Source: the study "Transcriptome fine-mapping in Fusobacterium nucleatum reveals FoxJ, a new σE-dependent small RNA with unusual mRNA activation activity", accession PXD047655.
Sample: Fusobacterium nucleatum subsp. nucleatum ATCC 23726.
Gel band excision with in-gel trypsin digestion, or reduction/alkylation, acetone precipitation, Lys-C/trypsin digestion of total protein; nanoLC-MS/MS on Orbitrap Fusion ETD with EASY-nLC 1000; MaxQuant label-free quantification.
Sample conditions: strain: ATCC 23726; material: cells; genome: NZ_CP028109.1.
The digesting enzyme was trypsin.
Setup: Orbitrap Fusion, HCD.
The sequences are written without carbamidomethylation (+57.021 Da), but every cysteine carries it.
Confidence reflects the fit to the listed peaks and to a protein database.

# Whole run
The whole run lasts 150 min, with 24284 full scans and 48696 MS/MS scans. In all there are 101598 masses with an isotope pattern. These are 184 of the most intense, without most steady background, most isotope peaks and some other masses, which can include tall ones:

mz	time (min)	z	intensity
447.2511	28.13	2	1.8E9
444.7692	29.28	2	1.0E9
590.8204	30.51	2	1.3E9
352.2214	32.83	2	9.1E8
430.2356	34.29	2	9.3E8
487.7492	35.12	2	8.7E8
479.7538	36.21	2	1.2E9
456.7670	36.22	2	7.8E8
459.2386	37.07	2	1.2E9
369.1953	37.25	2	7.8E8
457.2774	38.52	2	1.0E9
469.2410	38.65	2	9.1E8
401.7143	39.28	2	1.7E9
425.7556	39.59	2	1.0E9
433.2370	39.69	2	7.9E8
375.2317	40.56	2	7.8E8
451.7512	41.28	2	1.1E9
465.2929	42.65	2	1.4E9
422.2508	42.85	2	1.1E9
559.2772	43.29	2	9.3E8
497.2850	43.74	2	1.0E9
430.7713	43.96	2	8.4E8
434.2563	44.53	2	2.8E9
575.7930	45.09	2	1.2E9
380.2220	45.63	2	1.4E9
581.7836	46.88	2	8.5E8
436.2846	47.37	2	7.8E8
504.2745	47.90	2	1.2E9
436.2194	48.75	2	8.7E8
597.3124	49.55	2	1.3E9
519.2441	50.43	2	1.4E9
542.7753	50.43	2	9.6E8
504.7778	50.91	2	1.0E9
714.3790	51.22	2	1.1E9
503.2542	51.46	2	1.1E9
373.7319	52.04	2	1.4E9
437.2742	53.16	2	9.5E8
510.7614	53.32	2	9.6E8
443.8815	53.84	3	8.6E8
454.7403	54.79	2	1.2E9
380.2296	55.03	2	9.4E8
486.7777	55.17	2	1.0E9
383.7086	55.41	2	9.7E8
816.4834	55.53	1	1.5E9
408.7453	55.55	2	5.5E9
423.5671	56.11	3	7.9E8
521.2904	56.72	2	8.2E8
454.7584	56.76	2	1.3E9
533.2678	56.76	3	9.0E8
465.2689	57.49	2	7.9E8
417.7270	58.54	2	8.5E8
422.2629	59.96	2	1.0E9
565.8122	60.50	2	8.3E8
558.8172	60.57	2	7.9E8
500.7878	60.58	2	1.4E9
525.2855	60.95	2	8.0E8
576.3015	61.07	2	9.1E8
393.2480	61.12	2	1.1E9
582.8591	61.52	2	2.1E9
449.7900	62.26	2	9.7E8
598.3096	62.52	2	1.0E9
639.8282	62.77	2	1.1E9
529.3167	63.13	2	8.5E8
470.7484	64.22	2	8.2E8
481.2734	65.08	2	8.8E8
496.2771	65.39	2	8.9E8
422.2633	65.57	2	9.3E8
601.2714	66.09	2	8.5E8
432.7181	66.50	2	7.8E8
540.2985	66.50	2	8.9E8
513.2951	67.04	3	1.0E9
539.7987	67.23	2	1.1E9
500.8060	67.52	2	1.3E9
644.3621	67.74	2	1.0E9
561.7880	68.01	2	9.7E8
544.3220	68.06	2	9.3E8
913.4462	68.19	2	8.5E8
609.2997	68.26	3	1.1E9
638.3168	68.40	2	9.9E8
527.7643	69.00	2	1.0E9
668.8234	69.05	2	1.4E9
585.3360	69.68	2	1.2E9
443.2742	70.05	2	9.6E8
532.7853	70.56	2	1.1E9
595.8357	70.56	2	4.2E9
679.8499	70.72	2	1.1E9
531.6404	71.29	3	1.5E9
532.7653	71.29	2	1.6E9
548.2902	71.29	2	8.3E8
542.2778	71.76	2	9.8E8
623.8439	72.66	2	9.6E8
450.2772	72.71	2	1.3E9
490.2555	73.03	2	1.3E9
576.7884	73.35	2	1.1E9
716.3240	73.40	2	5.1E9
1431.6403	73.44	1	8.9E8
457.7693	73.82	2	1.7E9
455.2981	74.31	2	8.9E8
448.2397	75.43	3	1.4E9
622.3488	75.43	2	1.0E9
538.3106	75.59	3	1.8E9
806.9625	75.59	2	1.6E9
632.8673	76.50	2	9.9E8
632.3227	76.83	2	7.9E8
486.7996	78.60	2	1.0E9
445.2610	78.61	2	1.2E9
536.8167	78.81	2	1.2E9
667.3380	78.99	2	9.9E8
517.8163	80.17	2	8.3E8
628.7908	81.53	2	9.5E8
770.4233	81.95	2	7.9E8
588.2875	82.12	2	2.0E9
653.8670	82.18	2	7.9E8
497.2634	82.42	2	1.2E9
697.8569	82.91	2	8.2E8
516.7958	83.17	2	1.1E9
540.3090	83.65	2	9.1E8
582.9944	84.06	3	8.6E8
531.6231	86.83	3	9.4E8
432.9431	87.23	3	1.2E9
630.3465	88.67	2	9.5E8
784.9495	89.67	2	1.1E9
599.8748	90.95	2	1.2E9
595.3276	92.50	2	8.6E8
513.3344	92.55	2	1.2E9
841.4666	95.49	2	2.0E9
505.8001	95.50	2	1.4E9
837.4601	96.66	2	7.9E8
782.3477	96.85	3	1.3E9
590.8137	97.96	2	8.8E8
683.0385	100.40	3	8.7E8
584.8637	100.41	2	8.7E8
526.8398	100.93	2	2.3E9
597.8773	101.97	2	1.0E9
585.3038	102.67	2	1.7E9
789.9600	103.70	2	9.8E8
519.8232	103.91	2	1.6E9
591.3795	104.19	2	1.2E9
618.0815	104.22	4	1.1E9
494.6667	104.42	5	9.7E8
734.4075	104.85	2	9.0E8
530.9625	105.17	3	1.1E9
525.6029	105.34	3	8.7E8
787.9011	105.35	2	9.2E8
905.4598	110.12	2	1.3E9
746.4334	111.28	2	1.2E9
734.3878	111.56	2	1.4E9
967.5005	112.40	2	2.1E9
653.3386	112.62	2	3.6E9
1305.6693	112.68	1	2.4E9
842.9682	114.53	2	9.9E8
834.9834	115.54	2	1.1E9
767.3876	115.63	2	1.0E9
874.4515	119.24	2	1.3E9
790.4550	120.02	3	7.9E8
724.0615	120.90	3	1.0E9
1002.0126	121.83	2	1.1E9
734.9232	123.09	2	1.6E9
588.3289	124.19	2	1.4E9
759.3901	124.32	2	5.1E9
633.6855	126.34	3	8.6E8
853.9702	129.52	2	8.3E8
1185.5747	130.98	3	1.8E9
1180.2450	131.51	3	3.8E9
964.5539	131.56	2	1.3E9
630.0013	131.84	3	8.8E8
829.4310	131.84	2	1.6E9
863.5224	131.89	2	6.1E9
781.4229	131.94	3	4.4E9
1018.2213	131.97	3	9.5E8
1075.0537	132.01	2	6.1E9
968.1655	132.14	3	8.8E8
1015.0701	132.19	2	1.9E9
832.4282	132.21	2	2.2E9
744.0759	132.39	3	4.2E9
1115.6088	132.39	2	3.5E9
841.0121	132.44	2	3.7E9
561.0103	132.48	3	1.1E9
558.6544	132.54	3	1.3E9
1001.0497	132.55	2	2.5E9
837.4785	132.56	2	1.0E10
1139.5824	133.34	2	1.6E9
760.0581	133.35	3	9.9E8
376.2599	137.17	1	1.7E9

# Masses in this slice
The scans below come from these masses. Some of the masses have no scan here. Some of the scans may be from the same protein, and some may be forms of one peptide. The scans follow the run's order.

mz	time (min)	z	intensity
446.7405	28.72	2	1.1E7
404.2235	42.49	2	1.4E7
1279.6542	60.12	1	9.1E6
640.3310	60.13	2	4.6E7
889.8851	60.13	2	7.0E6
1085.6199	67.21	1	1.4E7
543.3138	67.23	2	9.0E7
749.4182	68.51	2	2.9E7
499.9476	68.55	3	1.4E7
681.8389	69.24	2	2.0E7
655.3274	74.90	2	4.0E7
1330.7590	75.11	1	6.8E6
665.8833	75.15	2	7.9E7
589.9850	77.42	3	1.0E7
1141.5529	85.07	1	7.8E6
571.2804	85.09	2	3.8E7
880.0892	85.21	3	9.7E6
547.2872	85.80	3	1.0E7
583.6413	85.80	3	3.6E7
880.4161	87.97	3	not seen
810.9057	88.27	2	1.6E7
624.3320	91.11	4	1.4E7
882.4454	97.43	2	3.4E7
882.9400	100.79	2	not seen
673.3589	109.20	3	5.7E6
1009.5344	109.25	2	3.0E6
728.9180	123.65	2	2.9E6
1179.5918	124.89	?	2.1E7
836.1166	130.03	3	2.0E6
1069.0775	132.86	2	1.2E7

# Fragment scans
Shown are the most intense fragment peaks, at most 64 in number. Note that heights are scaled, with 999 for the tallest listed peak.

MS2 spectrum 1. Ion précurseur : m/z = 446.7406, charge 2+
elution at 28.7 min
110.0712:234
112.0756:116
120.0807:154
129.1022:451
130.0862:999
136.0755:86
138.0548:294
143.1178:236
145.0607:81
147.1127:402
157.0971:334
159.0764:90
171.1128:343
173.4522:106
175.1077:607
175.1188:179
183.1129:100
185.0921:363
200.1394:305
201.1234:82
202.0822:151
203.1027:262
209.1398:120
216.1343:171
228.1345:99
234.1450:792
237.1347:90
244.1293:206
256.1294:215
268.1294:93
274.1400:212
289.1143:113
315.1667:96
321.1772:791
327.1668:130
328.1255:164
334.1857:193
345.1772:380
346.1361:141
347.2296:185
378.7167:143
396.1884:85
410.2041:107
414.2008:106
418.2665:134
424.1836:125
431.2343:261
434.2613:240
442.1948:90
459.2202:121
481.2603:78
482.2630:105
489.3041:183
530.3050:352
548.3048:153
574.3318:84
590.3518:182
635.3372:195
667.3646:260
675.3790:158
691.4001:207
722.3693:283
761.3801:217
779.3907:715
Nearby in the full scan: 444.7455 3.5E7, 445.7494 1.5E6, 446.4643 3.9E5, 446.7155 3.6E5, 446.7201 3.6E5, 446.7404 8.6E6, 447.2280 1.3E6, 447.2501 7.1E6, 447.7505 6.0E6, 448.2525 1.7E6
Best candidate: LGSSNISSK
Confidence: 75%
Alternative assignments: something unlisted - 25%
Peak identities: [(129.1022, "y1-H2O"), (130.0862, "y1-NH3"), (143.1178, "a2"), (145.0607, "int GS"), (147.1127, "y1"), (171.1128, "b2"), (183.1129, "int IS-H2O"), (200.1394, "int NI-CO"), (201.1234, "int IS"), (202.0822, "int SN"), (216.1343, "y2-H2O"), (228.1345, "int NI"), (234.1450, "y2"), (289.1143, "int SSN"), (315.1667, "int SNI"), (321.1772, "y3"), (327.1668, "b4-H2O"), (345.1772, "b4"), (346.1361, "int GSSN"), (434.2613, "y4"), (442.1948, "b5-NH3"), (459.2202, "b5"), (548.3048, "y5"), (635.3372, "y6"), (722.3693, "y7"), (761.3801, "y8-H2O"), (779.3907, "y8")]

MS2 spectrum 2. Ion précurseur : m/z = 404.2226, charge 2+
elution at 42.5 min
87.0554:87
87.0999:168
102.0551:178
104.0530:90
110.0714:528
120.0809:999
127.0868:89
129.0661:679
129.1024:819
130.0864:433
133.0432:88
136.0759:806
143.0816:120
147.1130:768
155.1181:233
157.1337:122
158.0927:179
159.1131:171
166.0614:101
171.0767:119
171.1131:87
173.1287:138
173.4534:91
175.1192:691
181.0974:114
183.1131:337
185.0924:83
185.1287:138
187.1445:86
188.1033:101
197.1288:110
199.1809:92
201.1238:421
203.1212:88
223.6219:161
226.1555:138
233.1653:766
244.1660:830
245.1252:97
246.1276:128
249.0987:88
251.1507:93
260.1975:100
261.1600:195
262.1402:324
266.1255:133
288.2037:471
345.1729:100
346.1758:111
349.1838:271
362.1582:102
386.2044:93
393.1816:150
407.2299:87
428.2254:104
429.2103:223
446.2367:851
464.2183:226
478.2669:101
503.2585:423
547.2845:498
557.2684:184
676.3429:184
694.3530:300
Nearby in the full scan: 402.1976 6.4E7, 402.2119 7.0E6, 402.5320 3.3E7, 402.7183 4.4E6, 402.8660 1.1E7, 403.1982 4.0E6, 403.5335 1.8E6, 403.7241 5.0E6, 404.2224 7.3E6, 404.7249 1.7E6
Best candidate: IFTPSSR
Confidence: 99%
Source protein: PH domain-containing protein (HMPREF0397_0053, D5RA18)
Peak identities: [(120.0809, "Imm-F"), (158.0927, "y1-NH3"), (175.1192, "y1"), (223.6219, "y4^2"), (233.1653, "a2"), (245.1252, "y2-NH3"), (261.1600, "b2"), (346.1758, "int FTP"), (349.1838, "y3"), (428.2254, "y4-H2O"), (429.2103, "y4-NH3"), (446.2367, "y4"), (547.2845, "y5"), (676.3429, "y6-H2O"), (694.3530, "y6")]

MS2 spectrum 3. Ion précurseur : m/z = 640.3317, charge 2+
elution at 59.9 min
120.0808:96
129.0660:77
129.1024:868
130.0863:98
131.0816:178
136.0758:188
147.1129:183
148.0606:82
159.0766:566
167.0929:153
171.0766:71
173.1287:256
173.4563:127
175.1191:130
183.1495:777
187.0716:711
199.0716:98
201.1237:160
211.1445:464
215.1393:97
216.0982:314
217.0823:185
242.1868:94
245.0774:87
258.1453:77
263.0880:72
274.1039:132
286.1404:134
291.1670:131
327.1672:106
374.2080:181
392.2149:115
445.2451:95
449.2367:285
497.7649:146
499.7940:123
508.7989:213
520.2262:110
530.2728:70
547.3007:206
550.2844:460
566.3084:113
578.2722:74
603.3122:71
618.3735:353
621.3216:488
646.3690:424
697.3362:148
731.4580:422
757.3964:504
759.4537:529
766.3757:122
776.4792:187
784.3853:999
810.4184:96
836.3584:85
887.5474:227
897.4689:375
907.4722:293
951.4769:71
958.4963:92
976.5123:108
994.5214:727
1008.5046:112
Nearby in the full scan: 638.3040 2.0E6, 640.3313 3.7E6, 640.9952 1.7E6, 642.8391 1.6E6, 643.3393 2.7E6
Best candidate: DAVPLYATGTGSK
Confidence: 99%
Source protein: Outer membrane autotransporter barrel domain protein (HMPREF0397_1639, D5REK4)
Peak identities: [(129.1024, "y1-H2O"), (130.0863, "y1-NH3"), (136.0758, "Imm-Y"), (147.1129, "y1"), (159.0766, "a2"), (183.1495, "int PL-CO"), (187.0716, "b2"), (211.1445, "int PL"), (216.0982, "int GTG"), (258.1453, "a3"), (286.1404, "b3"), (291.1670, "y3"), (374.2080, "y4-H2O"), (392.2149, "y4"), (445.2451, "int PLYA"), (449.2367, "y5"), (497.7649, "y10^2"), (547.3007, "y11^2"), (550.2844, "y6"), (603.3122, "y7-H2O"), (621.3216, "y7"), (766.3757, "y8-H2O"), (784.3853, "y8"), (897.4689, "y9"), (976.5123, "y10-H2O"), (994.5214, "y10")]

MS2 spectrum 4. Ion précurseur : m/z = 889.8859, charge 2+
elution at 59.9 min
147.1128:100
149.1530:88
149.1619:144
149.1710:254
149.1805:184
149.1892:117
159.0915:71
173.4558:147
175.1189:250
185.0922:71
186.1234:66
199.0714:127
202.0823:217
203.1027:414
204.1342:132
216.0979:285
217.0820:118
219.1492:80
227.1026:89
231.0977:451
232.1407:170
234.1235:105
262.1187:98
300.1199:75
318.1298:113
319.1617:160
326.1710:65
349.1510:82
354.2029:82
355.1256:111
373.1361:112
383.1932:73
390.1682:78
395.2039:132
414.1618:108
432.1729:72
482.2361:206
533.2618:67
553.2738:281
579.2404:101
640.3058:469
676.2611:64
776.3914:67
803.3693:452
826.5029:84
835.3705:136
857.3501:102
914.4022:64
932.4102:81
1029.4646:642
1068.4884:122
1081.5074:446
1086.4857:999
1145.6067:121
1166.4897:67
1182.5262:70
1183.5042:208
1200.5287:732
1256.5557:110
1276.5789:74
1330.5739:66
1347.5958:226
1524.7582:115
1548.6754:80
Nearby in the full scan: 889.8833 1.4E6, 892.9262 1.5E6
Best candidate: TESNFNGPEYSASYGR
Confidence: 99%
Source protein: Outer membrane autotransporter barrel domain protein (HMPREF0397_1639, D5REK4)
Peak identities: [(175.1189, "y1"), (199.0714, "int ES-H2O"), (202.0823, "int SN"), (203.1027, "a2"), (217.0820, "int ES"), (227.1026, "int PE"), (231.0977, "b2"), (232.1407, "y2"), (234.1235, "int NF-CO"), (262.1187, "int NF"), (300.1199, "b3-H2O"), (318.1298, "b3"), (349.1510, "int SNF"), (390.1682, "int PEY"), (395.2039, "y3"), (414.1618, "b4-H2O"), (432.1729, "b4"), (482.2361, "y4"), (553.2738, "y5"), (579.2404, "b5"), (640.3058, "y6"), (676.2611, "b6-NH3"), (803.3693, "y7"), (914.4022, "y8-H2O"), (932.4102, "y8"), (1029.4646, "y9"), (1086.4857, "y10"), (1182.5262, "y11-H2O"), (1183.5042, "y11-NH3"), (1200.5287, "y11"), (1330.5739, "y12-NH3"), (1347.5958, "y12"), (1548.6754, "y14")]

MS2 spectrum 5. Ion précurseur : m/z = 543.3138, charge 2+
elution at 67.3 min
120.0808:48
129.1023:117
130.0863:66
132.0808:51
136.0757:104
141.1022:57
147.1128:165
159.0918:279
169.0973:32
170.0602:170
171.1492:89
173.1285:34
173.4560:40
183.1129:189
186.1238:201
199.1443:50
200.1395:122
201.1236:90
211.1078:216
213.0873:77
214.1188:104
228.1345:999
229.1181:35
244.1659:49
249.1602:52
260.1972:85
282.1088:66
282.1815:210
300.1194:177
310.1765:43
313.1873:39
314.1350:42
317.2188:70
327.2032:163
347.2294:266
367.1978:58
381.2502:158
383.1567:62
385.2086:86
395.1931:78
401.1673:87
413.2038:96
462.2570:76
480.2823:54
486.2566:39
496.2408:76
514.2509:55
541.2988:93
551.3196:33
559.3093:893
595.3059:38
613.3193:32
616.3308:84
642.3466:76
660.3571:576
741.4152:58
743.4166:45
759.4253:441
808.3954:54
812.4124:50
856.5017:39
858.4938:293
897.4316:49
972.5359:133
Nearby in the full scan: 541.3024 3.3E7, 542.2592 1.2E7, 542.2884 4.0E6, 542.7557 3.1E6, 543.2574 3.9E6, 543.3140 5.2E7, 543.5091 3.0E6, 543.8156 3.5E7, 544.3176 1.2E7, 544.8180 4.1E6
Best candidate: INVVTPDSLK
Confidence: 99%
Source protein: Outer membrane autotransporter barrel domain protein (HMPREF0397_1639, D5REK4)
Peak identities: [(129.1023, "y1-H2O"), (130.0863, "y1-NH3"), (147.1128, "y1"), (171.1492, "int VV-CO"), (173.1285, "int VT-CO"), (183.1129, "int VT-H2O"), (186.1238, "int NV-CO"), (199.1443, "int VV"), (200.1395, "a2"), (201.1236, "int VT"), (211.1078, "b2-NH3"), (213.0873, "int PD"), (214.1188, "int NV"), (228.1345, "b2"), (260.1972, "y2"), (282.1088, "int PDS-H2O"), (300.1194, "int PDS"), (310.1765, "b3-NH3"), (313.1873, "int NVV"), (314.1350, "int TPD"), (327.2032, "b3"), (347.2294, "y3"), (401.1673, "int TPDS"), (413.2038, "int VTPD"), (462.2570, "y4"), (541.2988, "y5-H2O"), (559.3093, "y5"), (642.3466, "y6-H2O"), (660.3571, "y6"), (741.4152, "y7-H2O"), (759.4253, "y7"), (858.4938, "y8"), (972.5359, "y9")]

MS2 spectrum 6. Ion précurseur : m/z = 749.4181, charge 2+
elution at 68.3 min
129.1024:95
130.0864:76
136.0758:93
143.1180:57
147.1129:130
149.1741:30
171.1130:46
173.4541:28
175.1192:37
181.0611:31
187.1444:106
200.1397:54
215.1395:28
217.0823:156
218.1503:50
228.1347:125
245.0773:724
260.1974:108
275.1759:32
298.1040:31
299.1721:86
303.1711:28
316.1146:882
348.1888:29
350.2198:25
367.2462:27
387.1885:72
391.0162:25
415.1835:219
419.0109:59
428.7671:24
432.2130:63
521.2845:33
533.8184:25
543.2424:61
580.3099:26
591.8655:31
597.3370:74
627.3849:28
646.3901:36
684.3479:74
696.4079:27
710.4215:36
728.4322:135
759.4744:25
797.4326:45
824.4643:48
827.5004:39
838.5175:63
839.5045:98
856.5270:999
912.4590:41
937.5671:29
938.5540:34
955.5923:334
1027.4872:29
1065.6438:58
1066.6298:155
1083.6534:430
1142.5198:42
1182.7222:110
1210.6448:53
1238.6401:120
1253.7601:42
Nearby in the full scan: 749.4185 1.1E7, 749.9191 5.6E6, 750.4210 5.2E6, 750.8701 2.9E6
Best candidate: DEAVQVPLRTEIK
Confidence: 99%
Source protein: Outer membrane autotransporter barrel domain protein (HMPREF0397_1639, D5REK4)
Peak identities: [(129.1024, "y1-H2O"), (130.0864, "y1-NH3"), (143.1180, "int AV-CO"), (147.1129, "y1"), (171.1130, "int AV"), (200.1397, "int VQ-CO"), (217.0823, "a2"), (228.1347, "int VQ"), (245.0773, "b2"), (260.1974, "y2"), (298.1040, "b3-H2O"), (299.1721, "int AVQ"), (316.1146, "b3"), (367.2462, "int PLR"), (387.1885, "a4"), (415.1835, "b4"), (428.7671, "y7^2"), (533.8184, "y9-NH3^2"), (543.2424, "b5"), (591.8655, "y10^2"), (597.3370, "int PLRTE"), (627.3849, "y11^2"), (646.3901, "y5"), (710.4215, "int PLRTEI"), (759.4744, "y6"), (838.5175, "y7-H2O"), (839.5045, "y7-NH3"), (856.5270, "y7"), (955.5923, "y8"), (1065.6438, "y9-H2O"), (1066.6298, "y9-NH3"), (1083.6534, "y9"), (1182.7222, "y10"), (1210.6448, "a11"), (1238.6401, "b11"), (1253.7601, "y11")]

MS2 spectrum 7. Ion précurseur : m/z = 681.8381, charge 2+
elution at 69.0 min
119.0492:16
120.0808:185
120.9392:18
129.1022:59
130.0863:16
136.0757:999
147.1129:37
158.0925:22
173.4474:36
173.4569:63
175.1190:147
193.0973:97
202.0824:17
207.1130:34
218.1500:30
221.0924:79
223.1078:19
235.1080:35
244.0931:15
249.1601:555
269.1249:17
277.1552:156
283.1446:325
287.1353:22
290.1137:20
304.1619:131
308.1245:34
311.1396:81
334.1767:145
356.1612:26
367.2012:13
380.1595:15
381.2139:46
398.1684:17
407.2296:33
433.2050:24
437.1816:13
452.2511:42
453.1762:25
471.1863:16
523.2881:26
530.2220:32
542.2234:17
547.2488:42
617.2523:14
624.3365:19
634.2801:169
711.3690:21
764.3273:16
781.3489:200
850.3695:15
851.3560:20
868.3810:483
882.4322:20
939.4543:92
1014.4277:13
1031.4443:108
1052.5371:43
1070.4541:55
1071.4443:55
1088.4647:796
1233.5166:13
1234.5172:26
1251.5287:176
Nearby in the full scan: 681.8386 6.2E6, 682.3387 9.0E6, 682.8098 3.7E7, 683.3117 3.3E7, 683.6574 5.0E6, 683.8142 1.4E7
Best candidate: FYLGGNSTAAYAK
Confidence: 99%
Source protein: Outer membrane autotransporter barrel domain protein (HMPREF0397_1639, D5REK4)
Peak identities: [(120.0808, "Imm-F"), (129.1022, "y1-H2O"), (130.0863, "y1-NH3"), (136.0757, "Imm-Y"), (147.1129, "y1"), (218.1500, "y2"), (283.1446, "a2"), (304.1619, "y6-NH3^2"), (311.1396, "b2"), (381.2139, "y3"), (433.2050, "y9-NH3^2"), (452.2511, "y4"), (523.2881, "y5"), (624.3365, "y6"), (711.3690, "y7"), (882.4322, "y9"), (939.4543, "y10"), (1052.5371, "y11")]
Likely interfering peptide: IYGYSFSNEER [z=2] - y1 175.1190, b2 277.1552, b3 334.1767, y4 547.2488, y5 634.2801, y6 781.3489, y7 868.3810, y8 1031.4443, y9 1088.4647, y10 1251.5287

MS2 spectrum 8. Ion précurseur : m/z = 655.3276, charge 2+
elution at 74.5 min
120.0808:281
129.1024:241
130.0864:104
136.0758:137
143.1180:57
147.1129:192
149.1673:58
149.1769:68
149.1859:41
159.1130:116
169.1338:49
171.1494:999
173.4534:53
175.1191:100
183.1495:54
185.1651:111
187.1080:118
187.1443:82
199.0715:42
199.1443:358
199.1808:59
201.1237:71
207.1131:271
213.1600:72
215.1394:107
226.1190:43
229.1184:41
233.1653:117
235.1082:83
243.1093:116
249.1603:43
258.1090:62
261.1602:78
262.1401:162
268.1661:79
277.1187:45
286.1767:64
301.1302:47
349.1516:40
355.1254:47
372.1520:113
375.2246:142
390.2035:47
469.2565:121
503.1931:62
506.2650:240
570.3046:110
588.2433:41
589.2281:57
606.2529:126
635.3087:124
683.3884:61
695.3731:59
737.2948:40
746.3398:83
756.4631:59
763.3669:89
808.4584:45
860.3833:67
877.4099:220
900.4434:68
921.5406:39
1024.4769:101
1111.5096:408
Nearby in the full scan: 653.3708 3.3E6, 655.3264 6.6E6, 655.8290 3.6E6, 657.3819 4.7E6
Best candidate: VVSFNQEMLDK
Confidence: 70%
Alternative assignments: VVSFNQEMIDK - 25%
Source protein: PH domain-containing protein (HMPREF0397_0053, D5RA18)
Peak identities (best match): [(120.0808, "Imm-F"), (129.1024, "y1-H2O"), (130.0864, "y1-NH3"), (147.1129, "y1"), (159.1130, "int VS-CO"), (171.1494, "a2"), (187.1080, "int VS"), (199.1443, "b2"), (201.1237, "int LD-CO"), (207.1131, "int SF-CO"), (229.1184, "int LD"), (235.1082, "int SF"), (243.1093, "int NQ"), (258.1090, "int QE"), (262.1401, "y2"), (268.1661, "b3-H2O"), (286.1767, "b3"), (349.1516, "int SFN"), (372.1520, "int NQE"), (375.2246, "y3"), (503.1931, "int NQEM"), (506.2650, "y4"), (635.3087, "y5"), (746.3398, "y6-NH3"), (763.3669, "y6"), (860.3833, "y7-NH3"), (877.4099, "y7"), (1024.4769, "y8"), (1111.5096, "y9")]

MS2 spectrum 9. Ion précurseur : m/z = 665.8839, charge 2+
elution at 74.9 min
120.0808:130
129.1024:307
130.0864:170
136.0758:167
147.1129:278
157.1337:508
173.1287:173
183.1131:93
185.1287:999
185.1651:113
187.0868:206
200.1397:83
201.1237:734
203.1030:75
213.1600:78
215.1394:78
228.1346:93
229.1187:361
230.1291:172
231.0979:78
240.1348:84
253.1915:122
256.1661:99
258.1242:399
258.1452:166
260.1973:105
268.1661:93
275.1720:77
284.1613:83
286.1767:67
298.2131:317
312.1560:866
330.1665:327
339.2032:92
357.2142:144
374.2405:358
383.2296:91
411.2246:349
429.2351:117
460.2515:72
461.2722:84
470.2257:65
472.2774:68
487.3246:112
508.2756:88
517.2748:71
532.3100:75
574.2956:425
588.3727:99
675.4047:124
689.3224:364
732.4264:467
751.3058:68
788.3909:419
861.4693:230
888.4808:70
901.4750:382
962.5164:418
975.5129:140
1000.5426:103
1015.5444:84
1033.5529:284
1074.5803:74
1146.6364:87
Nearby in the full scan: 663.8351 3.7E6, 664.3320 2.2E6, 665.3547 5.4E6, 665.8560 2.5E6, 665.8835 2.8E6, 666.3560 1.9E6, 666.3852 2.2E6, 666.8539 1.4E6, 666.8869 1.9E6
Best candidate: IALATEGSTINLK
Confidence: 99%
Source protein: Outer membrane autotransporter barrel domain protein (HMPREF0397_1639, D5REK4)
Peak identities: [(129.1024, "y1-H2O"), (130.0864, "y1-NH3"), (147.1129, "y1"), (157.1337, "a2"), (185.1287, "b2"), (256.1661, "int ALA"), (260.1973, "y2"), (268.1661, "int LAT-H2O"), (286.1767, "int LAT"), (298.2131, "b3"), (357.2142, "y3-NH3"), (374.2405, "y3"), (487.3246, "y4"), (508.2756, "y10-H2O^2"), (588.3727, "y5"), (675.4047, "y6"), (732.4264, "y7"), (861.4693, "y8"), (962.5164, "y9"), (1015.5444, "y10-H2O"), (1033.5529, "y10"), (1146.6364, "y11")]
Likely interfering peptide: DLTVIVDGGGQQK [z=2] - b2 229.1187, y2 275.1720, b3 330.1665, b4 429.2351, y4 460.2515, y5 517.2748, y6 574.2956, y7 689.3224, y8 788.3909, y9 901.4750, y10 1000.5426

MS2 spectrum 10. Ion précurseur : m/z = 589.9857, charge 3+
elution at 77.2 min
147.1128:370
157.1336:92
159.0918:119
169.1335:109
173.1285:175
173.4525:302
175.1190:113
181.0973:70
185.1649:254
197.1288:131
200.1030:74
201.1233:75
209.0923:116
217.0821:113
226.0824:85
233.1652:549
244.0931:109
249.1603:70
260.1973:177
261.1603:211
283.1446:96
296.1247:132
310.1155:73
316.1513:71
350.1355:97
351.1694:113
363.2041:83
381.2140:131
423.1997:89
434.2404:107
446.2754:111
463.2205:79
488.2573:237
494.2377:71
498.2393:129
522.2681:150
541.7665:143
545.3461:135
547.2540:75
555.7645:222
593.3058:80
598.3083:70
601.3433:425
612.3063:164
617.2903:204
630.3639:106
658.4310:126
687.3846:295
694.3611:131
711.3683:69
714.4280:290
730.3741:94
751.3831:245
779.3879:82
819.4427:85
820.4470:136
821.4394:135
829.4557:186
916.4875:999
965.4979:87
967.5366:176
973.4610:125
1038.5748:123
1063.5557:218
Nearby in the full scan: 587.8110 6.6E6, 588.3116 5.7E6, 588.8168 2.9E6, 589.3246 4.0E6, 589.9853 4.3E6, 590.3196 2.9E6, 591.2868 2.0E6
Best candidate: KTGNSELAN[+0.9840]GHLVWLK
Confidence: 98%
Source protein: Outer membrane autotransporter barrel domain protein (HMPREF0397_1639, D5REK4)
Peak identities: [(147.1128, "y1"), (159.0918, "Imm-W"), (244.0931, "int AN[+0.9840]G"), (260.1973, "y2"), (310.1155, "int N[+0.9840]GH"), (423.1997, "int N[+0.9840]GHL"), (446.2754, "y3"), (545.3461, "y4"), (547.2540, "b11-NH3^2"), (555.7645, "b11^2"), (612.3063, "b12^2"), (617.2903, "b6"), (658.4310, "y5"), (730.3741, "b7"), (967.5366, "y8"), (973.4610, "b10"), (1038.5748, "y9")]

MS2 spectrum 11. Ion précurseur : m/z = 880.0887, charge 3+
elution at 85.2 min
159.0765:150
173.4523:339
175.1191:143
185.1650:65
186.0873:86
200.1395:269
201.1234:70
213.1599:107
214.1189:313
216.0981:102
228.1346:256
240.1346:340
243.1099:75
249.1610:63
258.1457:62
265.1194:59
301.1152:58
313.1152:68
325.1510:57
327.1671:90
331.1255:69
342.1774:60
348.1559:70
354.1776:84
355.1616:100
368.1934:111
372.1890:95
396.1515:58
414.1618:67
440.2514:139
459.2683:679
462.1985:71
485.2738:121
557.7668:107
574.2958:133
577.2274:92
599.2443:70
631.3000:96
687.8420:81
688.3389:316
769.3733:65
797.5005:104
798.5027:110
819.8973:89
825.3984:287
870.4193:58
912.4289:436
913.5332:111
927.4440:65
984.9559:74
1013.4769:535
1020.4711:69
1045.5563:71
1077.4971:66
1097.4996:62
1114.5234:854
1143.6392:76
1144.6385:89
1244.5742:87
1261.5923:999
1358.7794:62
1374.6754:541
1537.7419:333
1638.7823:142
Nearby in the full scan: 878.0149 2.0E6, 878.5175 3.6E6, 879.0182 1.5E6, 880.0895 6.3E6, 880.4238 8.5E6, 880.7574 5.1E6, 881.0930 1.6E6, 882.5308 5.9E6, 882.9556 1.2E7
Best candidate: GTVNLNADNTTYLFTTSHNDGNLR
Confidence: 99%
Source protein: Outer membrane autotransporter barrel domain protein (HMPREF0397_1639, D5REK4)
Peak identities: [(159.0765, "b2"), (175.1191, "y1"), (186.0873, "int NA"), (200.1395, "int NL-CO"), (201.1234, "int TV"), (214.1189, "int VN"), (216.0981, "int NT"), (228.1346, "int NL"), (240.1346, "b3-H2O"), (258.1457, "b3"), (265.1194, "int TY"), (301.1152, "int NAD"), (313.1152, "int DNT-H2O"), (331.1255, "int DNT"), (342.1774, "int NLN"), (354.1776, "b4-H2O"), (355.1616, "b4-NH3"), (372.1890, "b4"), (459.2683, "y4"), (485.2738, "b5"), (557.7668, "y10^2"), (574.2958, "y5"), (631.3000, "y11^2"), (687.8420, "y12^2"), (688.3389, "y6"), (769.3733, "y13^2"), (819.8973, "y14^2"), (825.3984, "y7"), (870.4193, "y15^2"), (912.4289, "y8"), (927.4440, "y16^2"), (984.9559, "y17^2"), (1013.4769, "y9"), (1020.4711, "y18^2"), (1077.4971, "y19^2"), (1097.4996, "y10-NH3"), (1114.5234, "y10"), (1244.5742, "y11-NH3"), (1261.5923, "y11"), (1374.6754, "y12"), (1537.7419, "y13"), (1638.7823, "y14")]

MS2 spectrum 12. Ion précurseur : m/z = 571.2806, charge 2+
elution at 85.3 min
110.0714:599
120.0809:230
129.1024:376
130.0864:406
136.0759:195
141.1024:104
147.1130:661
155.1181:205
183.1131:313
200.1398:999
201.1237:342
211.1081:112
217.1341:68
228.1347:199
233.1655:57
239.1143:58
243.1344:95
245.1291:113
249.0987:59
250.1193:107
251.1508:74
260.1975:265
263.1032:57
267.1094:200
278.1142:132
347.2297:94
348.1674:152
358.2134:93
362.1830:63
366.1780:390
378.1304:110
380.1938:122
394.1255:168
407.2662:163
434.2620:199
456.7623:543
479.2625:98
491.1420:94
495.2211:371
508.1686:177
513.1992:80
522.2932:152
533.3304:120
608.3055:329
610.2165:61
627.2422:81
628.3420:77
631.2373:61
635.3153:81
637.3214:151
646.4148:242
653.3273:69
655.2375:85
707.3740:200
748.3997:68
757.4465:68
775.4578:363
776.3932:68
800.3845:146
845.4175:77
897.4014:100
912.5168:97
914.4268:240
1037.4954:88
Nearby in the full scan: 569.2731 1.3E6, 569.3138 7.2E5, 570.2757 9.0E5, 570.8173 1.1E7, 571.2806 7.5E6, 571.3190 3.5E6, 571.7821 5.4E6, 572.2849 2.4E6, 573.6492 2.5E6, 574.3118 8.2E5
Best candidate: NLNYDDFIK
Confidence: 99%
Source protein: PH domain-containing protein (HMPREF0397_0053, D5RA18)
Peak identities: [(120.0809, "Imm-F"), (129.1024, "y1-H2O"), (130.0864, "y1-NH3"), (136.0759, "Imm-Y"), (147.1130, "y1"), (200.1398, "a2"), (211.1081, "b2-NH3"), (228.1347, "b2"), (260.1975, "y2"), (378.1304, "int DDF"), (394.1255, "int YDD"), (407.2662, "y3"), (508.1686, "int NYDD"), (522.2932, "y4"), (637.3214, "y5"), (800.3845, "y6"), (897.4014, "y7-NH3"), (914.4268, "y7")]
Likely interfering peptide: DLHELVSSIK [z=2] - y3 347.2297, b3 366.1780, y4 434.2620, b4 495.2211, y5 533.3304, b5 608.3055, y6 646.4148, b6 707.3740, y7 775.4578, y8 912.5168

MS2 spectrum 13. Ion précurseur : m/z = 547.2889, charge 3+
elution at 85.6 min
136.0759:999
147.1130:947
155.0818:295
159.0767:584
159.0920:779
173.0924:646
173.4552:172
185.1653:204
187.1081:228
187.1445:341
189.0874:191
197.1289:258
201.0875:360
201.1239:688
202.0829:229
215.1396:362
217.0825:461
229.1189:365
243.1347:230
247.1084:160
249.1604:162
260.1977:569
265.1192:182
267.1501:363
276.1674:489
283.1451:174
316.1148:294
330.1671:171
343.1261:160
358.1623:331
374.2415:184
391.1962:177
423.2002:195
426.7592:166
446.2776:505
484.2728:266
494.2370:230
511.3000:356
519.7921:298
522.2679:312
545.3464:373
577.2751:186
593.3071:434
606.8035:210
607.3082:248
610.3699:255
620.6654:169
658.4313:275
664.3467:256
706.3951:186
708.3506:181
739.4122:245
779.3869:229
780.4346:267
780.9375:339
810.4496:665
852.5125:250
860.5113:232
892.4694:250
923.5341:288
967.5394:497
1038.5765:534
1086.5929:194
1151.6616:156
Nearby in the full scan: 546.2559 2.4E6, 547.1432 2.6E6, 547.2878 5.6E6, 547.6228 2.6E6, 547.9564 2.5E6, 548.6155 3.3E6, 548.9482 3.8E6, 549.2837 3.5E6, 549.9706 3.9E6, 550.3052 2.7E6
Relative to scan 10, this peptide measures about 128.09 Da lighter. Shared peaks include that scan's y1, y2, y3, y4, y5, y8 and y9.
Best candidate: TGNSELAN[+0.9840]GHLVWLK
Confidence: 99%
Source protein: Outer membrane autotransporter barrel domain protein (HMPREF0397_1639, D5REK4)
Peak identities: [(147.1130, "y1"), (159.0767, "b2"), (159.0920, "Imm-W"), (260.1977, "y2"), (330.1671, "int SEL"), (343.1261, "b4-NH3"), (423.2002, "int N[+0.9840]GHL"), (426.7592, "y7^2"), (446.2776, "y3"), (484.2728, "y8^2"), (519.7921, "y9^2"), (545.3464, "y4"), (658.4313, "y5"), (852.5125, "y7"), (967.5394, "y8"), (1038.5765, "y9"), (1151.6616, "y10")]

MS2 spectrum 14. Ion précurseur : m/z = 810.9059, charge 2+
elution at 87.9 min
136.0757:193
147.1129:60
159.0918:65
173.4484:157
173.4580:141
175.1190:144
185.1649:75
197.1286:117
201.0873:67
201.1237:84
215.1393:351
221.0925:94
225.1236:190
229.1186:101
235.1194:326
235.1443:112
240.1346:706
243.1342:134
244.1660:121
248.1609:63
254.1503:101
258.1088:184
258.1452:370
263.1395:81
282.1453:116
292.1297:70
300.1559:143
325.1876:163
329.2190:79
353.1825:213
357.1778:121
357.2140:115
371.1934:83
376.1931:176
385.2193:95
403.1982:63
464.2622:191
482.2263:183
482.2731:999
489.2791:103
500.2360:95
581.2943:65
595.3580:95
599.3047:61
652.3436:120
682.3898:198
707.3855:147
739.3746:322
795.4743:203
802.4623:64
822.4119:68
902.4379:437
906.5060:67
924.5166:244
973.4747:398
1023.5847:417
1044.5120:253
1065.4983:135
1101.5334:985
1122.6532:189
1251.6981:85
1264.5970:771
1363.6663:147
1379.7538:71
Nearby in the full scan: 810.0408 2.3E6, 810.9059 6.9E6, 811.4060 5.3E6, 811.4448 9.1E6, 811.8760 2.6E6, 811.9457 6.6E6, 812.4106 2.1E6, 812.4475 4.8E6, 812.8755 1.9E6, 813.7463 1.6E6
Best candidate: GSIVYGAAYSYLGSGR
Confidence: 99%
Source protein: Outer membrane autotransporter barrel domain protein (HMPREF0397_1639, D5REK4)
Peak identities: [(136.0757, "Imm-Y"), (175.1190, "y1"), (201.1237, "int SI"), (221.0925, "int YG"), (235.1443, "int VY-CO"), (240.1346, "b3-H2O"), (258.1452, "b3"), (263.1395, "int VY"), (292.1297, "int YGA"), (329.2190, "a4"), (357.2140, "b4"), (376.1931, "y4"), (489.2791, "y5"), (652.3436, "y6"), (739.3746, "y7"), (902.4379, "y8"), (973.4747, "y9"), (1044.5120, "y10"), (1101.5334, "y11"), (1264.5970, "y12"), (1363.6663, "y13")]
Likely interfering peptide: ELGAEVVEISLPHTK [z=2] - y1 147.1129, b2 243.1342, y2 248.1609, b3 300.1559, b4 371.1934, y3 385.2193, y4 482.2731, b5 500.2360, y5 595.3580, b6 599.3047, y6 682.3898, y7 795.4743, y8 924.5166, y9 1023.5847, y10 1122.6532, y11 1251.6981, y13 1379.7538

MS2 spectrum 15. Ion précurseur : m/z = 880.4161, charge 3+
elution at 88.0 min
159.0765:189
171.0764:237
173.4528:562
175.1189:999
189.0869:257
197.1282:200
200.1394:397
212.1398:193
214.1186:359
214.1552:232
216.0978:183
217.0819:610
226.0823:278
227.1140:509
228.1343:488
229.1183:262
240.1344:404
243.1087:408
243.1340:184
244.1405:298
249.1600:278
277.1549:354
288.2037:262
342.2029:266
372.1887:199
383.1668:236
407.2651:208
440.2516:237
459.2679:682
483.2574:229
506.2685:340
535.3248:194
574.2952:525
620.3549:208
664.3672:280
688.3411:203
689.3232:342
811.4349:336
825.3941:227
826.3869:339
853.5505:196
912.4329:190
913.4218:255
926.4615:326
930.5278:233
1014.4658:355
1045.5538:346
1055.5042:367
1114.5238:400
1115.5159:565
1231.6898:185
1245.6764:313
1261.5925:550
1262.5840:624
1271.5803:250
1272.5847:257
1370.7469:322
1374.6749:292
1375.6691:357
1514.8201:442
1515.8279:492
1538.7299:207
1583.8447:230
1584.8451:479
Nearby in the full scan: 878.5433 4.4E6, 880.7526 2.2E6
Against scan 11, this peptide measures about 0.98 Da heavier. Recurring here: scan 11's b2, b4, y1, y4 and y5. Moved by the same mass: scan 11's y6 to 689.3232, y7 to 826.3869, y8 to 913.4218, y9 to 1014.4658, y10 to 1115.5159.
Best candidate: GTVNLNADNTTYLFTTSHN[+0.9840]DGNLR
Confidence: 98%
Source protein: Outer membrane autotransporter barrel domain protein (HMPREF0397_1639, D5REK4)
Peak identities: [(159.0765, "b2"), (175.1189, "y1"), (240.1344, "b3-H2O"), (288.2037, "y2"), (372.1887, "b4"), (459.2679, "y4"), (574.2952, "y5"), (688.3411, "y12^2"), (689.3232, "y6"), (826.3869, "y7"), (913.4218, "y8"), (1014.4658, "y9"), (1115.5159, "y10"), (1262.5840, "y11"), (1375.6691, "y12"), (1538.7299, "y13")]

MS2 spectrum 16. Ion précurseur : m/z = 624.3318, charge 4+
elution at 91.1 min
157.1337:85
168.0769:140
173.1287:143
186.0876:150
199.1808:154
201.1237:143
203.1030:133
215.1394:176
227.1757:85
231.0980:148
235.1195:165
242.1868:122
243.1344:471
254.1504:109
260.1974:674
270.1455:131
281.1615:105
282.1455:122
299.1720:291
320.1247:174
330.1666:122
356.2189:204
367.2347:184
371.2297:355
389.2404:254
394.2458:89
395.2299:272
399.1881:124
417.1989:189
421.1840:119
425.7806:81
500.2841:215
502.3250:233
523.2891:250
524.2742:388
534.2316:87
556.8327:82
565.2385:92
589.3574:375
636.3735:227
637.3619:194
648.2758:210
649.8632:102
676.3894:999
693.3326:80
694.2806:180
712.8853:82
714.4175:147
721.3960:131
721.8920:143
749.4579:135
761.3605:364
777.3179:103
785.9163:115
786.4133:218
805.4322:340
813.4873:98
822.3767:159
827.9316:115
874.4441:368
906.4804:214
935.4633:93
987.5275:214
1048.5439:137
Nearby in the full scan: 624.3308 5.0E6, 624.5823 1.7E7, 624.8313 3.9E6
Best candidate: QGILELIKPHADSGETESSIELK
Confidence: 90%
Source protein: Outer membrane autotransporter barrel domain protein (HMPREF0397_1639, D5REK4)
Peak identities: [(168.0769, "b2-H2O"), (173.1287, "int SI-CO"), (186.0876, "b2"), (199.1808, "int IL-CO"), (201.1237, "int SI"), (203.1030, "int ET-CO"), (215.1394, "int LE-CO"), (227.1757, "int IL"), (231.0980, "int ET"), (235.1195, "int PH"), (242.1868, "y2-H2O"), (243.1344, "int LE"), (260.1974, "y2"), (281.1615, "b3-H2O"), (282.1455, "b3-NH3"), (299.1720, "b3"), (330.1666, "int SIE"), (356.2189, "int ILE"), (371.2297, "y3-H2O"), (389.2404, "y3"), (394.2458, "b4-H2O"), (395.2299, "b4-NH3"), (417.1989, "int ESSI"), (421.1840, "int PHAD"), (502.3250, "y4"), (523.2891, "b5-H2O"), (524.2742, "b5-NH3"), (556.8327, "b10-NH3^2"), (565.2385, "int PHADSG"), (589.3574, "y5"), (636.3735, "b6-H2O"), (637.3619, "b6-NH3"), (649.8632, "b12-NH3^2"), (676.3894, "y6"), (721.3960, "b14-H2O^2"), (721.8920, "b14-NH3^2"), (749.4579, "b7-H2O"), (785.9163, "b15-H2O^2"), (786.4133, "b15-NH3^2"), (805.4322, "y7"), (906.4804, "y8")]

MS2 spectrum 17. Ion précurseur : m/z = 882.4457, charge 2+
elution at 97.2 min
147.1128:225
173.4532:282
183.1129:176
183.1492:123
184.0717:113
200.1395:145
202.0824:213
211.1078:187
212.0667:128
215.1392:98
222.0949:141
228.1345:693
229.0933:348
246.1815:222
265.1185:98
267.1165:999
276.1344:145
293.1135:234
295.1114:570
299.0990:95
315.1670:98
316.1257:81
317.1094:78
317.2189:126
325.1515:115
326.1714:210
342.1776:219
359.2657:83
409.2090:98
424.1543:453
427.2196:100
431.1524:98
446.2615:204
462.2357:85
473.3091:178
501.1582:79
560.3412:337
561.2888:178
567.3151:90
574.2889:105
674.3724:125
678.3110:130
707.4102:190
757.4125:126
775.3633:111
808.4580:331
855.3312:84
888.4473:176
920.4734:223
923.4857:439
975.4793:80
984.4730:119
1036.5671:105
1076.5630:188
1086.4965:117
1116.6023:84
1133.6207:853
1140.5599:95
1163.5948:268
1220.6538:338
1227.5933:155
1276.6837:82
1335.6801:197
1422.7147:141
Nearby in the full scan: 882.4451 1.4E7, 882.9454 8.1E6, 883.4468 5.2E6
Best candidate: INNSDSPIDTFSNIVK
Confidence: 99%
Source protein: PH domain-containing protein (HMPREF0397_0053, D5RA18)
Peak identities: [(147.1128, "y1"), (200.1395, "a2"), (211.1078, "b2-NH3"), (228.1345, "b2"), (246.1815, "y2"), (299.0990, "int NSD-H2O"), (315.1670, "int SNI"), (316.1257, "int NNS"), (317.1094, "int NSD"), (325.1515, "b3-NH3"), (326.1714, "int PID"), (342.1776, "b3"), (359.2657, "y3"), (427.2196, "int PIDT"), (431.1524, "int NNSD"), (462.2357, "int FSNI"), (473.3091, "y4"), (560.3412, "y5"), (567.3151, "y10^2"), (574.2889, "int PIDTF"), (707.4102, "y6"), (808.4580, "y7"), (923.4857, "y8"), (1036.5671, "y9"), (1116.6023, "y10-NH3"), (1133.6207, "y10"), (1220.6538, "y11"), (1335.6801, "y12"), (1422.7147, "y13")]
Likely interfering peptide: MYEISGVYM[+15.9949]LDEGLK [z=2] - b2 295.1114, y3 317.2189, b3 424.1543, y4 446.2615, y5 561.2888, y6 674.3724, y8 984.4730, y10 1140.5599, y11 1227.5933

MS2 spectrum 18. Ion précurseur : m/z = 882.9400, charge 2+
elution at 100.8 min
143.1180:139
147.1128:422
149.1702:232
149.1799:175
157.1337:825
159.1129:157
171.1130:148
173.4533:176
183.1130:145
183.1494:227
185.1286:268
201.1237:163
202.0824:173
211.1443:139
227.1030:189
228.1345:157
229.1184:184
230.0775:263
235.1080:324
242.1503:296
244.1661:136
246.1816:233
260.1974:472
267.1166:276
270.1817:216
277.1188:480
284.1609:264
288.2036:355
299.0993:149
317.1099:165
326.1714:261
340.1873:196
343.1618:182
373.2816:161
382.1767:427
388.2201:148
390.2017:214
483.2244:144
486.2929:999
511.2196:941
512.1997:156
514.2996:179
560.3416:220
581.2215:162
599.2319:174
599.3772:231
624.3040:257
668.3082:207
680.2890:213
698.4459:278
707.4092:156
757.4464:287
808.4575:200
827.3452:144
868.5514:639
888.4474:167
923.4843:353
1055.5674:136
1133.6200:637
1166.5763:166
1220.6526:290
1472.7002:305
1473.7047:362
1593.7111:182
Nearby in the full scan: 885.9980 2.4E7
Compared with scan 17, this peptide measures about 0.99 Da heavier. Recurring here: scan 17's y1, y2, y5, y6, y7, y8, y10 and y11. Moved by the same mass: that scan's b2 to 229.1184, b3 to 343.1618.
Best candidate: IN[+0.9840]NSDSPIDTFSNIVK
Confidence: 55%
Alternative assignments: INN[+0.9840]SDSPIDTFSNIVK - 45%
Source protein: PH domain-containing protein (HMPREF0397_0053, D5RA18)
Peak identities (best match): [(147.1128, "y1"), (201.1237, "a2"), (229.1184, "b2"), (246.1816, "y2"), (343.1618, "b3"), (560.3416, "y5"), (707.4092, "y6"), (808.4575, "y7"), (923.4843, "y8"), (1133.6200, "y10"), (1220.6526, "y11")]

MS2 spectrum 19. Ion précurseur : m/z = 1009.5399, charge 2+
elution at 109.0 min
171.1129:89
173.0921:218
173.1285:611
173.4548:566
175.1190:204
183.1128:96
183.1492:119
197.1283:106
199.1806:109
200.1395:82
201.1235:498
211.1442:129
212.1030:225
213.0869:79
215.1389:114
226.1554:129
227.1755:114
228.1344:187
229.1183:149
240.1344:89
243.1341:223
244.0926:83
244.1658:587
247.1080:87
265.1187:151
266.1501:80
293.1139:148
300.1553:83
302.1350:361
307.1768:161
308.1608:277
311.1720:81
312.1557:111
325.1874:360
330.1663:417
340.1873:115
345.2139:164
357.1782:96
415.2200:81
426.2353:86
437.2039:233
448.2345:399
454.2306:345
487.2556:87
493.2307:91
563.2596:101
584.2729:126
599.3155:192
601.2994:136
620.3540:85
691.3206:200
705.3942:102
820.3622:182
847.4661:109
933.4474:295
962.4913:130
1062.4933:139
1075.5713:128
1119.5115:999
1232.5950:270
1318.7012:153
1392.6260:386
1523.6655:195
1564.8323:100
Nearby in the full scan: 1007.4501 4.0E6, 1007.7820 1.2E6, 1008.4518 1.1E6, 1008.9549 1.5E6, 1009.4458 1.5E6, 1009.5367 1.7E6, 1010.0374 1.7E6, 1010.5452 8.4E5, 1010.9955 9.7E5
Best candidate: NPLEFVDKIDFGANITPK
Confidence: 90%
Source protein: Outer membrane autotransporter barrel domain protein (HMPREF0397_1639, D5REK4)
Peak identities: [(212.1030, "b2"), (226.1554, "y2-H2O"), (244.1658, "y2"), (307.1768, "b3-H2O"), (308.1608, "b3-NH3"), (325.1874, "b3"), (340.1873, "int PLE"), (345.2139, "y3"), (426.2353, "a4"), (437.2039, "b4-NH3"), (454.2306, "b4"), (487.2556, "int PLEF"), (584.2729, "b5-NH3"), (601.2994, "b5"), (847.4661, "y8"), (962.4913, "y9"), (1075.5713, "y10"), (1318.7012, "y12"), (1564.8323, "y14")]
Likely interfering peptide: TVEYMCIGEIEQDLCR [z=2] - y1 175.1190, b2 201.1235, b3 330.1663, y3 448.2345, b4 493.2307, y4 563.2596, y5 691.3206, y6 820.3622, y7 933.4474, y8 1062.4933, y9 1119.5115, y10 1232.5950, y11 1392.6260, y12 1523.6655

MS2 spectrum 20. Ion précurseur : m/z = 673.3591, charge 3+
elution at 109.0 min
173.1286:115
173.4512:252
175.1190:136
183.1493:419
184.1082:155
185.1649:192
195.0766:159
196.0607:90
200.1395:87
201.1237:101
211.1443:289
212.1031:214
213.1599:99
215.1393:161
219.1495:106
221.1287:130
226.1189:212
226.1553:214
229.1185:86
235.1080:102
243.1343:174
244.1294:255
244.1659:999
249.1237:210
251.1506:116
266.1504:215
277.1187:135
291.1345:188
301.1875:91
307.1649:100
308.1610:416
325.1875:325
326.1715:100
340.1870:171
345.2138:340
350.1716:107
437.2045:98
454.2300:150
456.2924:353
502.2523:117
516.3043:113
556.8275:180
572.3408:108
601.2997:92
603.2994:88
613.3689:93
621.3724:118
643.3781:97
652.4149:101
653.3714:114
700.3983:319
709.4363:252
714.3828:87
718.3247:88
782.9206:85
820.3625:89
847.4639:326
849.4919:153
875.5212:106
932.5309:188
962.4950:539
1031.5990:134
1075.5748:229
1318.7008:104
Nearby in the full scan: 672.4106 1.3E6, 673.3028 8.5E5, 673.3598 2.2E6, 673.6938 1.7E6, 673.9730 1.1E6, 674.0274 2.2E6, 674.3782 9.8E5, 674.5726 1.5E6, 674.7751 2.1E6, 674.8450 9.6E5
The same neutral mass as scan 19, at another charge and at about the same time. Recurring here: scan 19's b4, b5, y2, y3, y8, y9, y10 and y12.
Best candidate: NPLEFVDKIDFGANITPK
Confidence: 99%
Source protein: Outer membrane autotransporter barrel domain protein (HMPREF0397_1639, D5REK4)
Peak identities: [(183.1493, "int PL-CO"), (184.1082, "a2"), (195.0766, "b2-NH3"), (201.1237, "int ID-CO"), (211.1443, "int PL"), (212.1031, "b2"), (215.1393, "int IT"), (226.1553, "y2-H2O"), (229.1185, "int ID"), (243.1343, "int LE"), (244.1294, "int DK"), (244.1659, "y2"), (249.1237, "int EF-CO"), (277.1187, "int EF"), (308.1610, "b3-NH3"), (325.1875, "b3"), (340.1870, "int PLE"), (345.2138, "y3"), (437.2045, "b4-NH3"), (454.2300, "b4"), (572.3408, "y5"), (601.2997, "b5"), (643.3781, "y6"), (700.3983, "y7"), (782.9206, "y14^2"), (847.4639, "y8"), (962.4950, "y9"), (1075.5748, "y10"), (1318.7008, "y12")]

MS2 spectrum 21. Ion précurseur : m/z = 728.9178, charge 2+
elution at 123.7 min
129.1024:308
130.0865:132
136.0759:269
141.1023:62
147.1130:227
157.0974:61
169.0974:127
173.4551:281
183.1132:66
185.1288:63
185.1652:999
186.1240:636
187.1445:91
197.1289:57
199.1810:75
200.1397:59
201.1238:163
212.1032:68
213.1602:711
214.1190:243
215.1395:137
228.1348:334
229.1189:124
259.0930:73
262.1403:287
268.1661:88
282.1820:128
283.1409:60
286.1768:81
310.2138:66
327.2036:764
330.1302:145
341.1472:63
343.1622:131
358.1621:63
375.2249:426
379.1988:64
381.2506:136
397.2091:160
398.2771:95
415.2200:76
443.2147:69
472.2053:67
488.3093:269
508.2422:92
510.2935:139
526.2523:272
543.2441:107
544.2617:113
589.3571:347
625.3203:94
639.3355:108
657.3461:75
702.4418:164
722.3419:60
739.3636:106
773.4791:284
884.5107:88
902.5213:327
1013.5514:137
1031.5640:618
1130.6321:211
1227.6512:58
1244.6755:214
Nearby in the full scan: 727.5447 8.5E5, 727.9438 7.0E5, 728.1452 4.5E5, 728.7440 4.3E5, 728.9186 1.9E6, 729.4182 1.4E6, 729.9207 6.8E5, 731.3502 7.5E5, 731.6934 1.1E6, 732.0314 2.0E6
Best candidate: VLNVEEALTILDK
Confidence: 99%
Source protein: PH domain-containing protein (HMPREF0397_0053, D5RA18)
Peak identities: [(129.1024, "y1-H2O"), (130.0865, "y1-NH3"), (147.1130, "y1"), (185.1288, "int AL"), (185.1652, "a2"), (186.1240, "int NV-CO"), (187.1445, "int LT-CO"), (197.1289, "int LT-H2O"), (200.1397, "int LN-CO"), (201.1238, "int VE-CO"), (213.1602, "b2"), (214.1190, "int NV"), (215.1395, "int LT"), (228.1348, "int LN"), (229.1189, "int VE"), (259.0930, "int EE"), (262.1403, "y2"), (268.1661, "int ALT-H2O"), (286.1768, "int ALT"), (327.2036, "b3"), (330.1302, "int EEA"), (343.1622, "int NVE"), (358.1621, "int VEE"), (375.2249, "y3"), (415.2200, "int EALT"), (443.2147, "int EEAL"), (472.2053, "int NVEE"), (488.3093, "y4"), (589.3571, "y5"), (702.4418, "y6"), (773.4791, "y7"), (884.5107, "y8-H2O"), (902.5213, "y8"), (1013.5514, "y9-H2O"), (1031.5640, "y9"), (1130.6321, "y10"), (1227.6512, "y11-NH3"), (1244.6755, "y11")]

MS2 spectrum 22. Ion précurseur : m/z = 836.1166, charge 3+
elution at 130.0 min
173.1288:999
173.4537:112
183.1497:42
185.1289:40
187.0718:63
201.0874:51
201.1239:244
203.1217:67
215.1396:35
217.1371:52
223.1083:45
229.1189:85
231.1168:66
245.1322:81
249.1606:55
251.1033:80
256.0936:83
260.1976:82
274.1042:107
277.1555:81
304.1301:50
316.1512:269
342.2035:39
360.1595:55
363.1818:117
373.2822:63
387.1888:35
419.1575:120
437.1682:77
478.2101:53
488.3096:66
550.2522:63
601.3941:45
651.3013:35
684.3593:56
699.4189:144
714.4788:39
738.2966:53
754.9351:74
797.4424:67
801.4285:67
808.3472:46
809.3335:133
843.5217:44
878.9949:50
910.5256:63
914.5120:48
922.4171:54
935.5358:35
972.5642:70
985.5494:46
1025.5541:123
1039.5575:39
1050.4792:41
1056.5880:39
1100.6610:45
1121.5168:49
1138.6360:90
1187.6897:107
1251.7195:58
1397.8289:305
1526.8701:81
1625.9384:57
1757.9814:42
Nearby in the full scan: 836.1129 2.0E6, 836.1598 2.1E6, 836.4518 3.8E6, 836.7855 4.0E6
Best candidate: SIDASYIMVEPLSKEEILDLLK
Confidence: 99%
Source protein: PH domain-containing protein (HMPREF0397_0053, D5RA18)
Peak identities: [(173.1288, "a2"), (187.0718, "int DA"), (201.1239, "b2"), (203.1217, "int MV-CO"), (217.1371, "int IM-CO"), (223.1083, "int SY-CO"), (229.1189, "int ID"), (231.1168, "int MV"), (245.1322, "int IM"), (249.1606, "int YI-CO"), (251.1033, "int SY"), (256.0936, "int DAS-H2O"), (260.1976, "y2"), (274.1042, "int DAS"), (277.1555, "int YI"), (316.1512, "b3"), (342.2035, "int ILD"), (360.1595, "int MVE"), (373.2822, "y3"), (387.1888, "b4"), (437.1682, "int DASY"), (488.3096, "y4"), (601.3941, "y5"), (684.3593, "int PLSKEE"), (699.4189, "y12^2"), (714.4788, "y6"), (754.9351, "y13-H2O^2"), (843.5217, "y7"), (878.9949, "y15^2"), (935.5358, "y16^2"), (972.5642, "y8"), (1100.6610, "y9"), (1187.6897, "y10"), (1397.8289, "y12"), (1526.8701, "y13"), (1625.9384, "y14")]

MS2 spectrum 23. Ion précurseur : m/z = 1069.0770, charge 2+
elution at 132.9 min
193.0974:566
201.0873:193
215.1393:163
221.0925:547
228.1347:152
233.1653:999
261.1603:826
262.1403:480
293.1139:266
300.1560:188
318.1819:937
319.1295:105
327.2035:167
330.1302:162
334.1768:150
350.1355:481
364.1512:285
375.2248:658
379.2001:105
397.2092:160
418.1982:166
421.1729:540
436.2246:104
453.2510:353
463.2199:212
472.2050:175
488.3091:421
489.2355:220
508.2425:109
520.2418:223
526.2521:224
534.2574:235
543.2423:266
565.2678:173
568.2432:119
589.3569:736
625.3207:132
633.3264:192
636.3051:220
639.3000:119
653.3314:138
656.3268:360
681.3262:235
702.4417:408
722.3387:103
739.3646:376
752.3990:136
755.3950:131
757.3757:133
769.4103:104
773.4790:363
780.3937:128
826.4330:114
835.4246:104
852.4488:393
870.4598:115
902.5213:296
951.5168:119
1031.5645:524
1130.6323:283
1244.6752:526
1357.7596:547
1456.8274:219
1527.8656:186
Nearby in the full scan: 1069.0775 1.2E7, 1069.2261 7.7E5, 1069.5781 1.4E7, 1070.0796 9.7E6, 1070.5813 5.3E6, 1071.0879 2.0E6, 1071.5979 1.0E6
Against scan 21, the neutral mass is about 680.32 Da heavier. Shared peaks include scan 21's y4, y5, y6, y7, y8, y9, y10 and y11.
Best candidate: FLGYEAVLNVEEALTILDK
Confidence: 99%
Source protein: PH domain-containing protein (HMPREF0397_0053, D5RA18)
Peak identities: [(193.0974, "int GY-CO"), (201.0873, "int EA"), (215.1393, "int LT"), (221.0925, "int GY"), (228.1347, "int LN"), (233.1653, "a2"), (261.1603, "b2"), (262.1403, "y2"), (293.1139, "int YE"), (300.1560, "int EAV"), (318.1819, "b3"), (327.2035, "int VLN"), (330.1302, "int EEA"), (334.1768, "int LGY"), (350.1355, "int GYE"), (364.1512, "int YEA"), (375.2248, "y3"), (421.1729, "int GYEA"), (463.2199, "int LGYE"), (472.2050, "int NVEE"), (488.3091, "y4"), (589.3569, "y5"), (653.3314, "a6"), (681.3262, "b6"), (702.4417, "y6"), (752.3990, "a7"), (773.4790, "y7"), (780.3937, "b7"), (902.5213, "y8"), (1031.5645, "y9"), (1130.6323, "y10"), (1244.6752, "y11"), (1357.7596, "y12"), (1456.8274, "y13"), (1527.8656, "y14")]

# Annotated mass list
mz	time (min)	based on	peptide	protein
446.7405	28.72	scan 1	LGSSNISSK (uncertain)	-
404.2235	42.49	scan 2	IFTPSSR	PH domain-containing protein (D5RA18)
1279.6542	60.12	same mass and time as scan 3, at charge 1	DAVPLYATGTGSK	Outer membrane autotransporter barrel domain protein (D5REK4)
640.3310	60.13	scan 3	DAVPLYATGTGSK	Outer membrane autotransporter barrel domain protein (D5REK4)
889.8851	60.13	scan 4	TESNFNGPEYSASYGR	Outer membrane autotransporter barrel domain protein (D5REK4)
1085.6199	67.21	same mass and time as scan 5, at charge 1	INVVTPDSLK	Outer membrane autotransporter barrel domain protein (D5REK4)
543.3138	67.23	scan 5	INVVTPDSLK	Outer membrane autotransporter barrel domain protein (D5REK4)
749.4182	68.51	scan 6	DEAVQVPLRTEIK	Outer membrane autotransporter barrel domain protein (D5REK4)
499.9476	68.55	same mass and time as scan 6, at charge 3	DEAVQVPLRTEIK	Outer membrane autotransporter barrel domain protein (D5REK4)
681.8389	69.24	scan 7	FYLGGNSTAAYAK	Outer membrane autotransporter barrel domain protein (D5REK4)
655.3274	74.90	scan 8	VVSFNQEMLDK (I or L uncertain)	PH domain-containing protein (D5RA18)
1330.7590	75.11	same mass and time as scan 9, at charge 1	IALATEGSTINLK	Outer membrane autotransporter barrel domain protein (D5REK4)
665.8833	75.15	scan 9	IALATEGSTINLK	Outer membrane autotransporter barrel domain protein (D5REK4)
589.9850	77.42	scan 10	KTGNSELAN[+0.9840]GHLVWLK	Outer membrane autotransporter barrel domain protein (D5REK4)
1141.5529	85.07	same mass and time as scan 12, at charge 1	NLNYDDFIK	PH domain-containing protein (D5RA18)
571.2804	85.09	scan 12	NLNYDDFIK	PH domain-containing protein (D5RA18)
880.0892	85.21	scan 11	GTVNLNADNTTYLFTTSHNDGNLR	Outer membrane autotransporter barrel domain protein (D5REK4)
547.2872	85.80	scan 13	TGNSELAN[+0.9840]GHLVWLK	Outer membrane autotransporter barrel domain protein (D5REK4)
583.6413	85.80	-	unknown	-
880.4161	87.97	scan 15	GTVNLNADNTTYLFTTSHN[+0.9840]DGNLR	Outer membrane autotransporter barrel domain protein (D5REK4)
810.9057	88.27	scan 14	GSIVYGAAYSYLGSGR	Outer membrane autotransporter barrel domain protein (D5REK4)
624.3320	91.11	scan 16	QGILELIKPHADSGETESSIELK	Outer membrane autotransporter barrel domain protein (D5REK4)
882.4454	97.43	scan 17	INNSDSPIDTFSNIVK	PH domain-containing protein (D5RA18)
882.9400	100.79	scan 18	IN[+0.9840]NSDSPIDTFSNIVK (site uncertain)	PH domain-containing protein (D5RA18)
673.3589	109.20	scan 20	NPLEFVDKIDFGANITPK	Outer membrane autotransporter barrel domain protein (D5REK4)
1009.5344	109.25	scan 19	NPLEFVDKIDFGANITPK	Outer membrane autotransporter barrel domain protein (D5REK4)
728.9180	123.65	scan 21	VLNVEEALTILDK	PH domain-containing protein (D5RA18)
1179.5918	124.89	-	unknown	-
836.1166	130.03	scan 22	SIDASYIMVEPLSKEEILDLLK	PH domain-containing protein (D5RA18)
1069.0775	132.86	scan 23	FLGYEAVLNVEEALTILDK	PH domain-containing protein (D5RA18)

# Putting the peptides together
- Scans 2, 8, 12, 17, 18, 21, 22 and 23: 7 peptides of PH domain-containing protein (HMPREF0397_0053, D5RA18). These scans cover residues 13-31, 84-90, 160-186, 267-275 and 284-305 of its 305 residues.
- Scans 3, 4, 5, 6, 7, 9, 10, 11, 13, 14, 15, 16, 19 and 20: 12 peptides of Outer membrane autotransporter barrel domain protein (HMPREF0397_1639, D5REK4). These scans cover residues 41-53, 117-132, 153-170, 449-472, 518-533, 557-572, 643-665, 697-709 and 725-760 of its 3461 residues.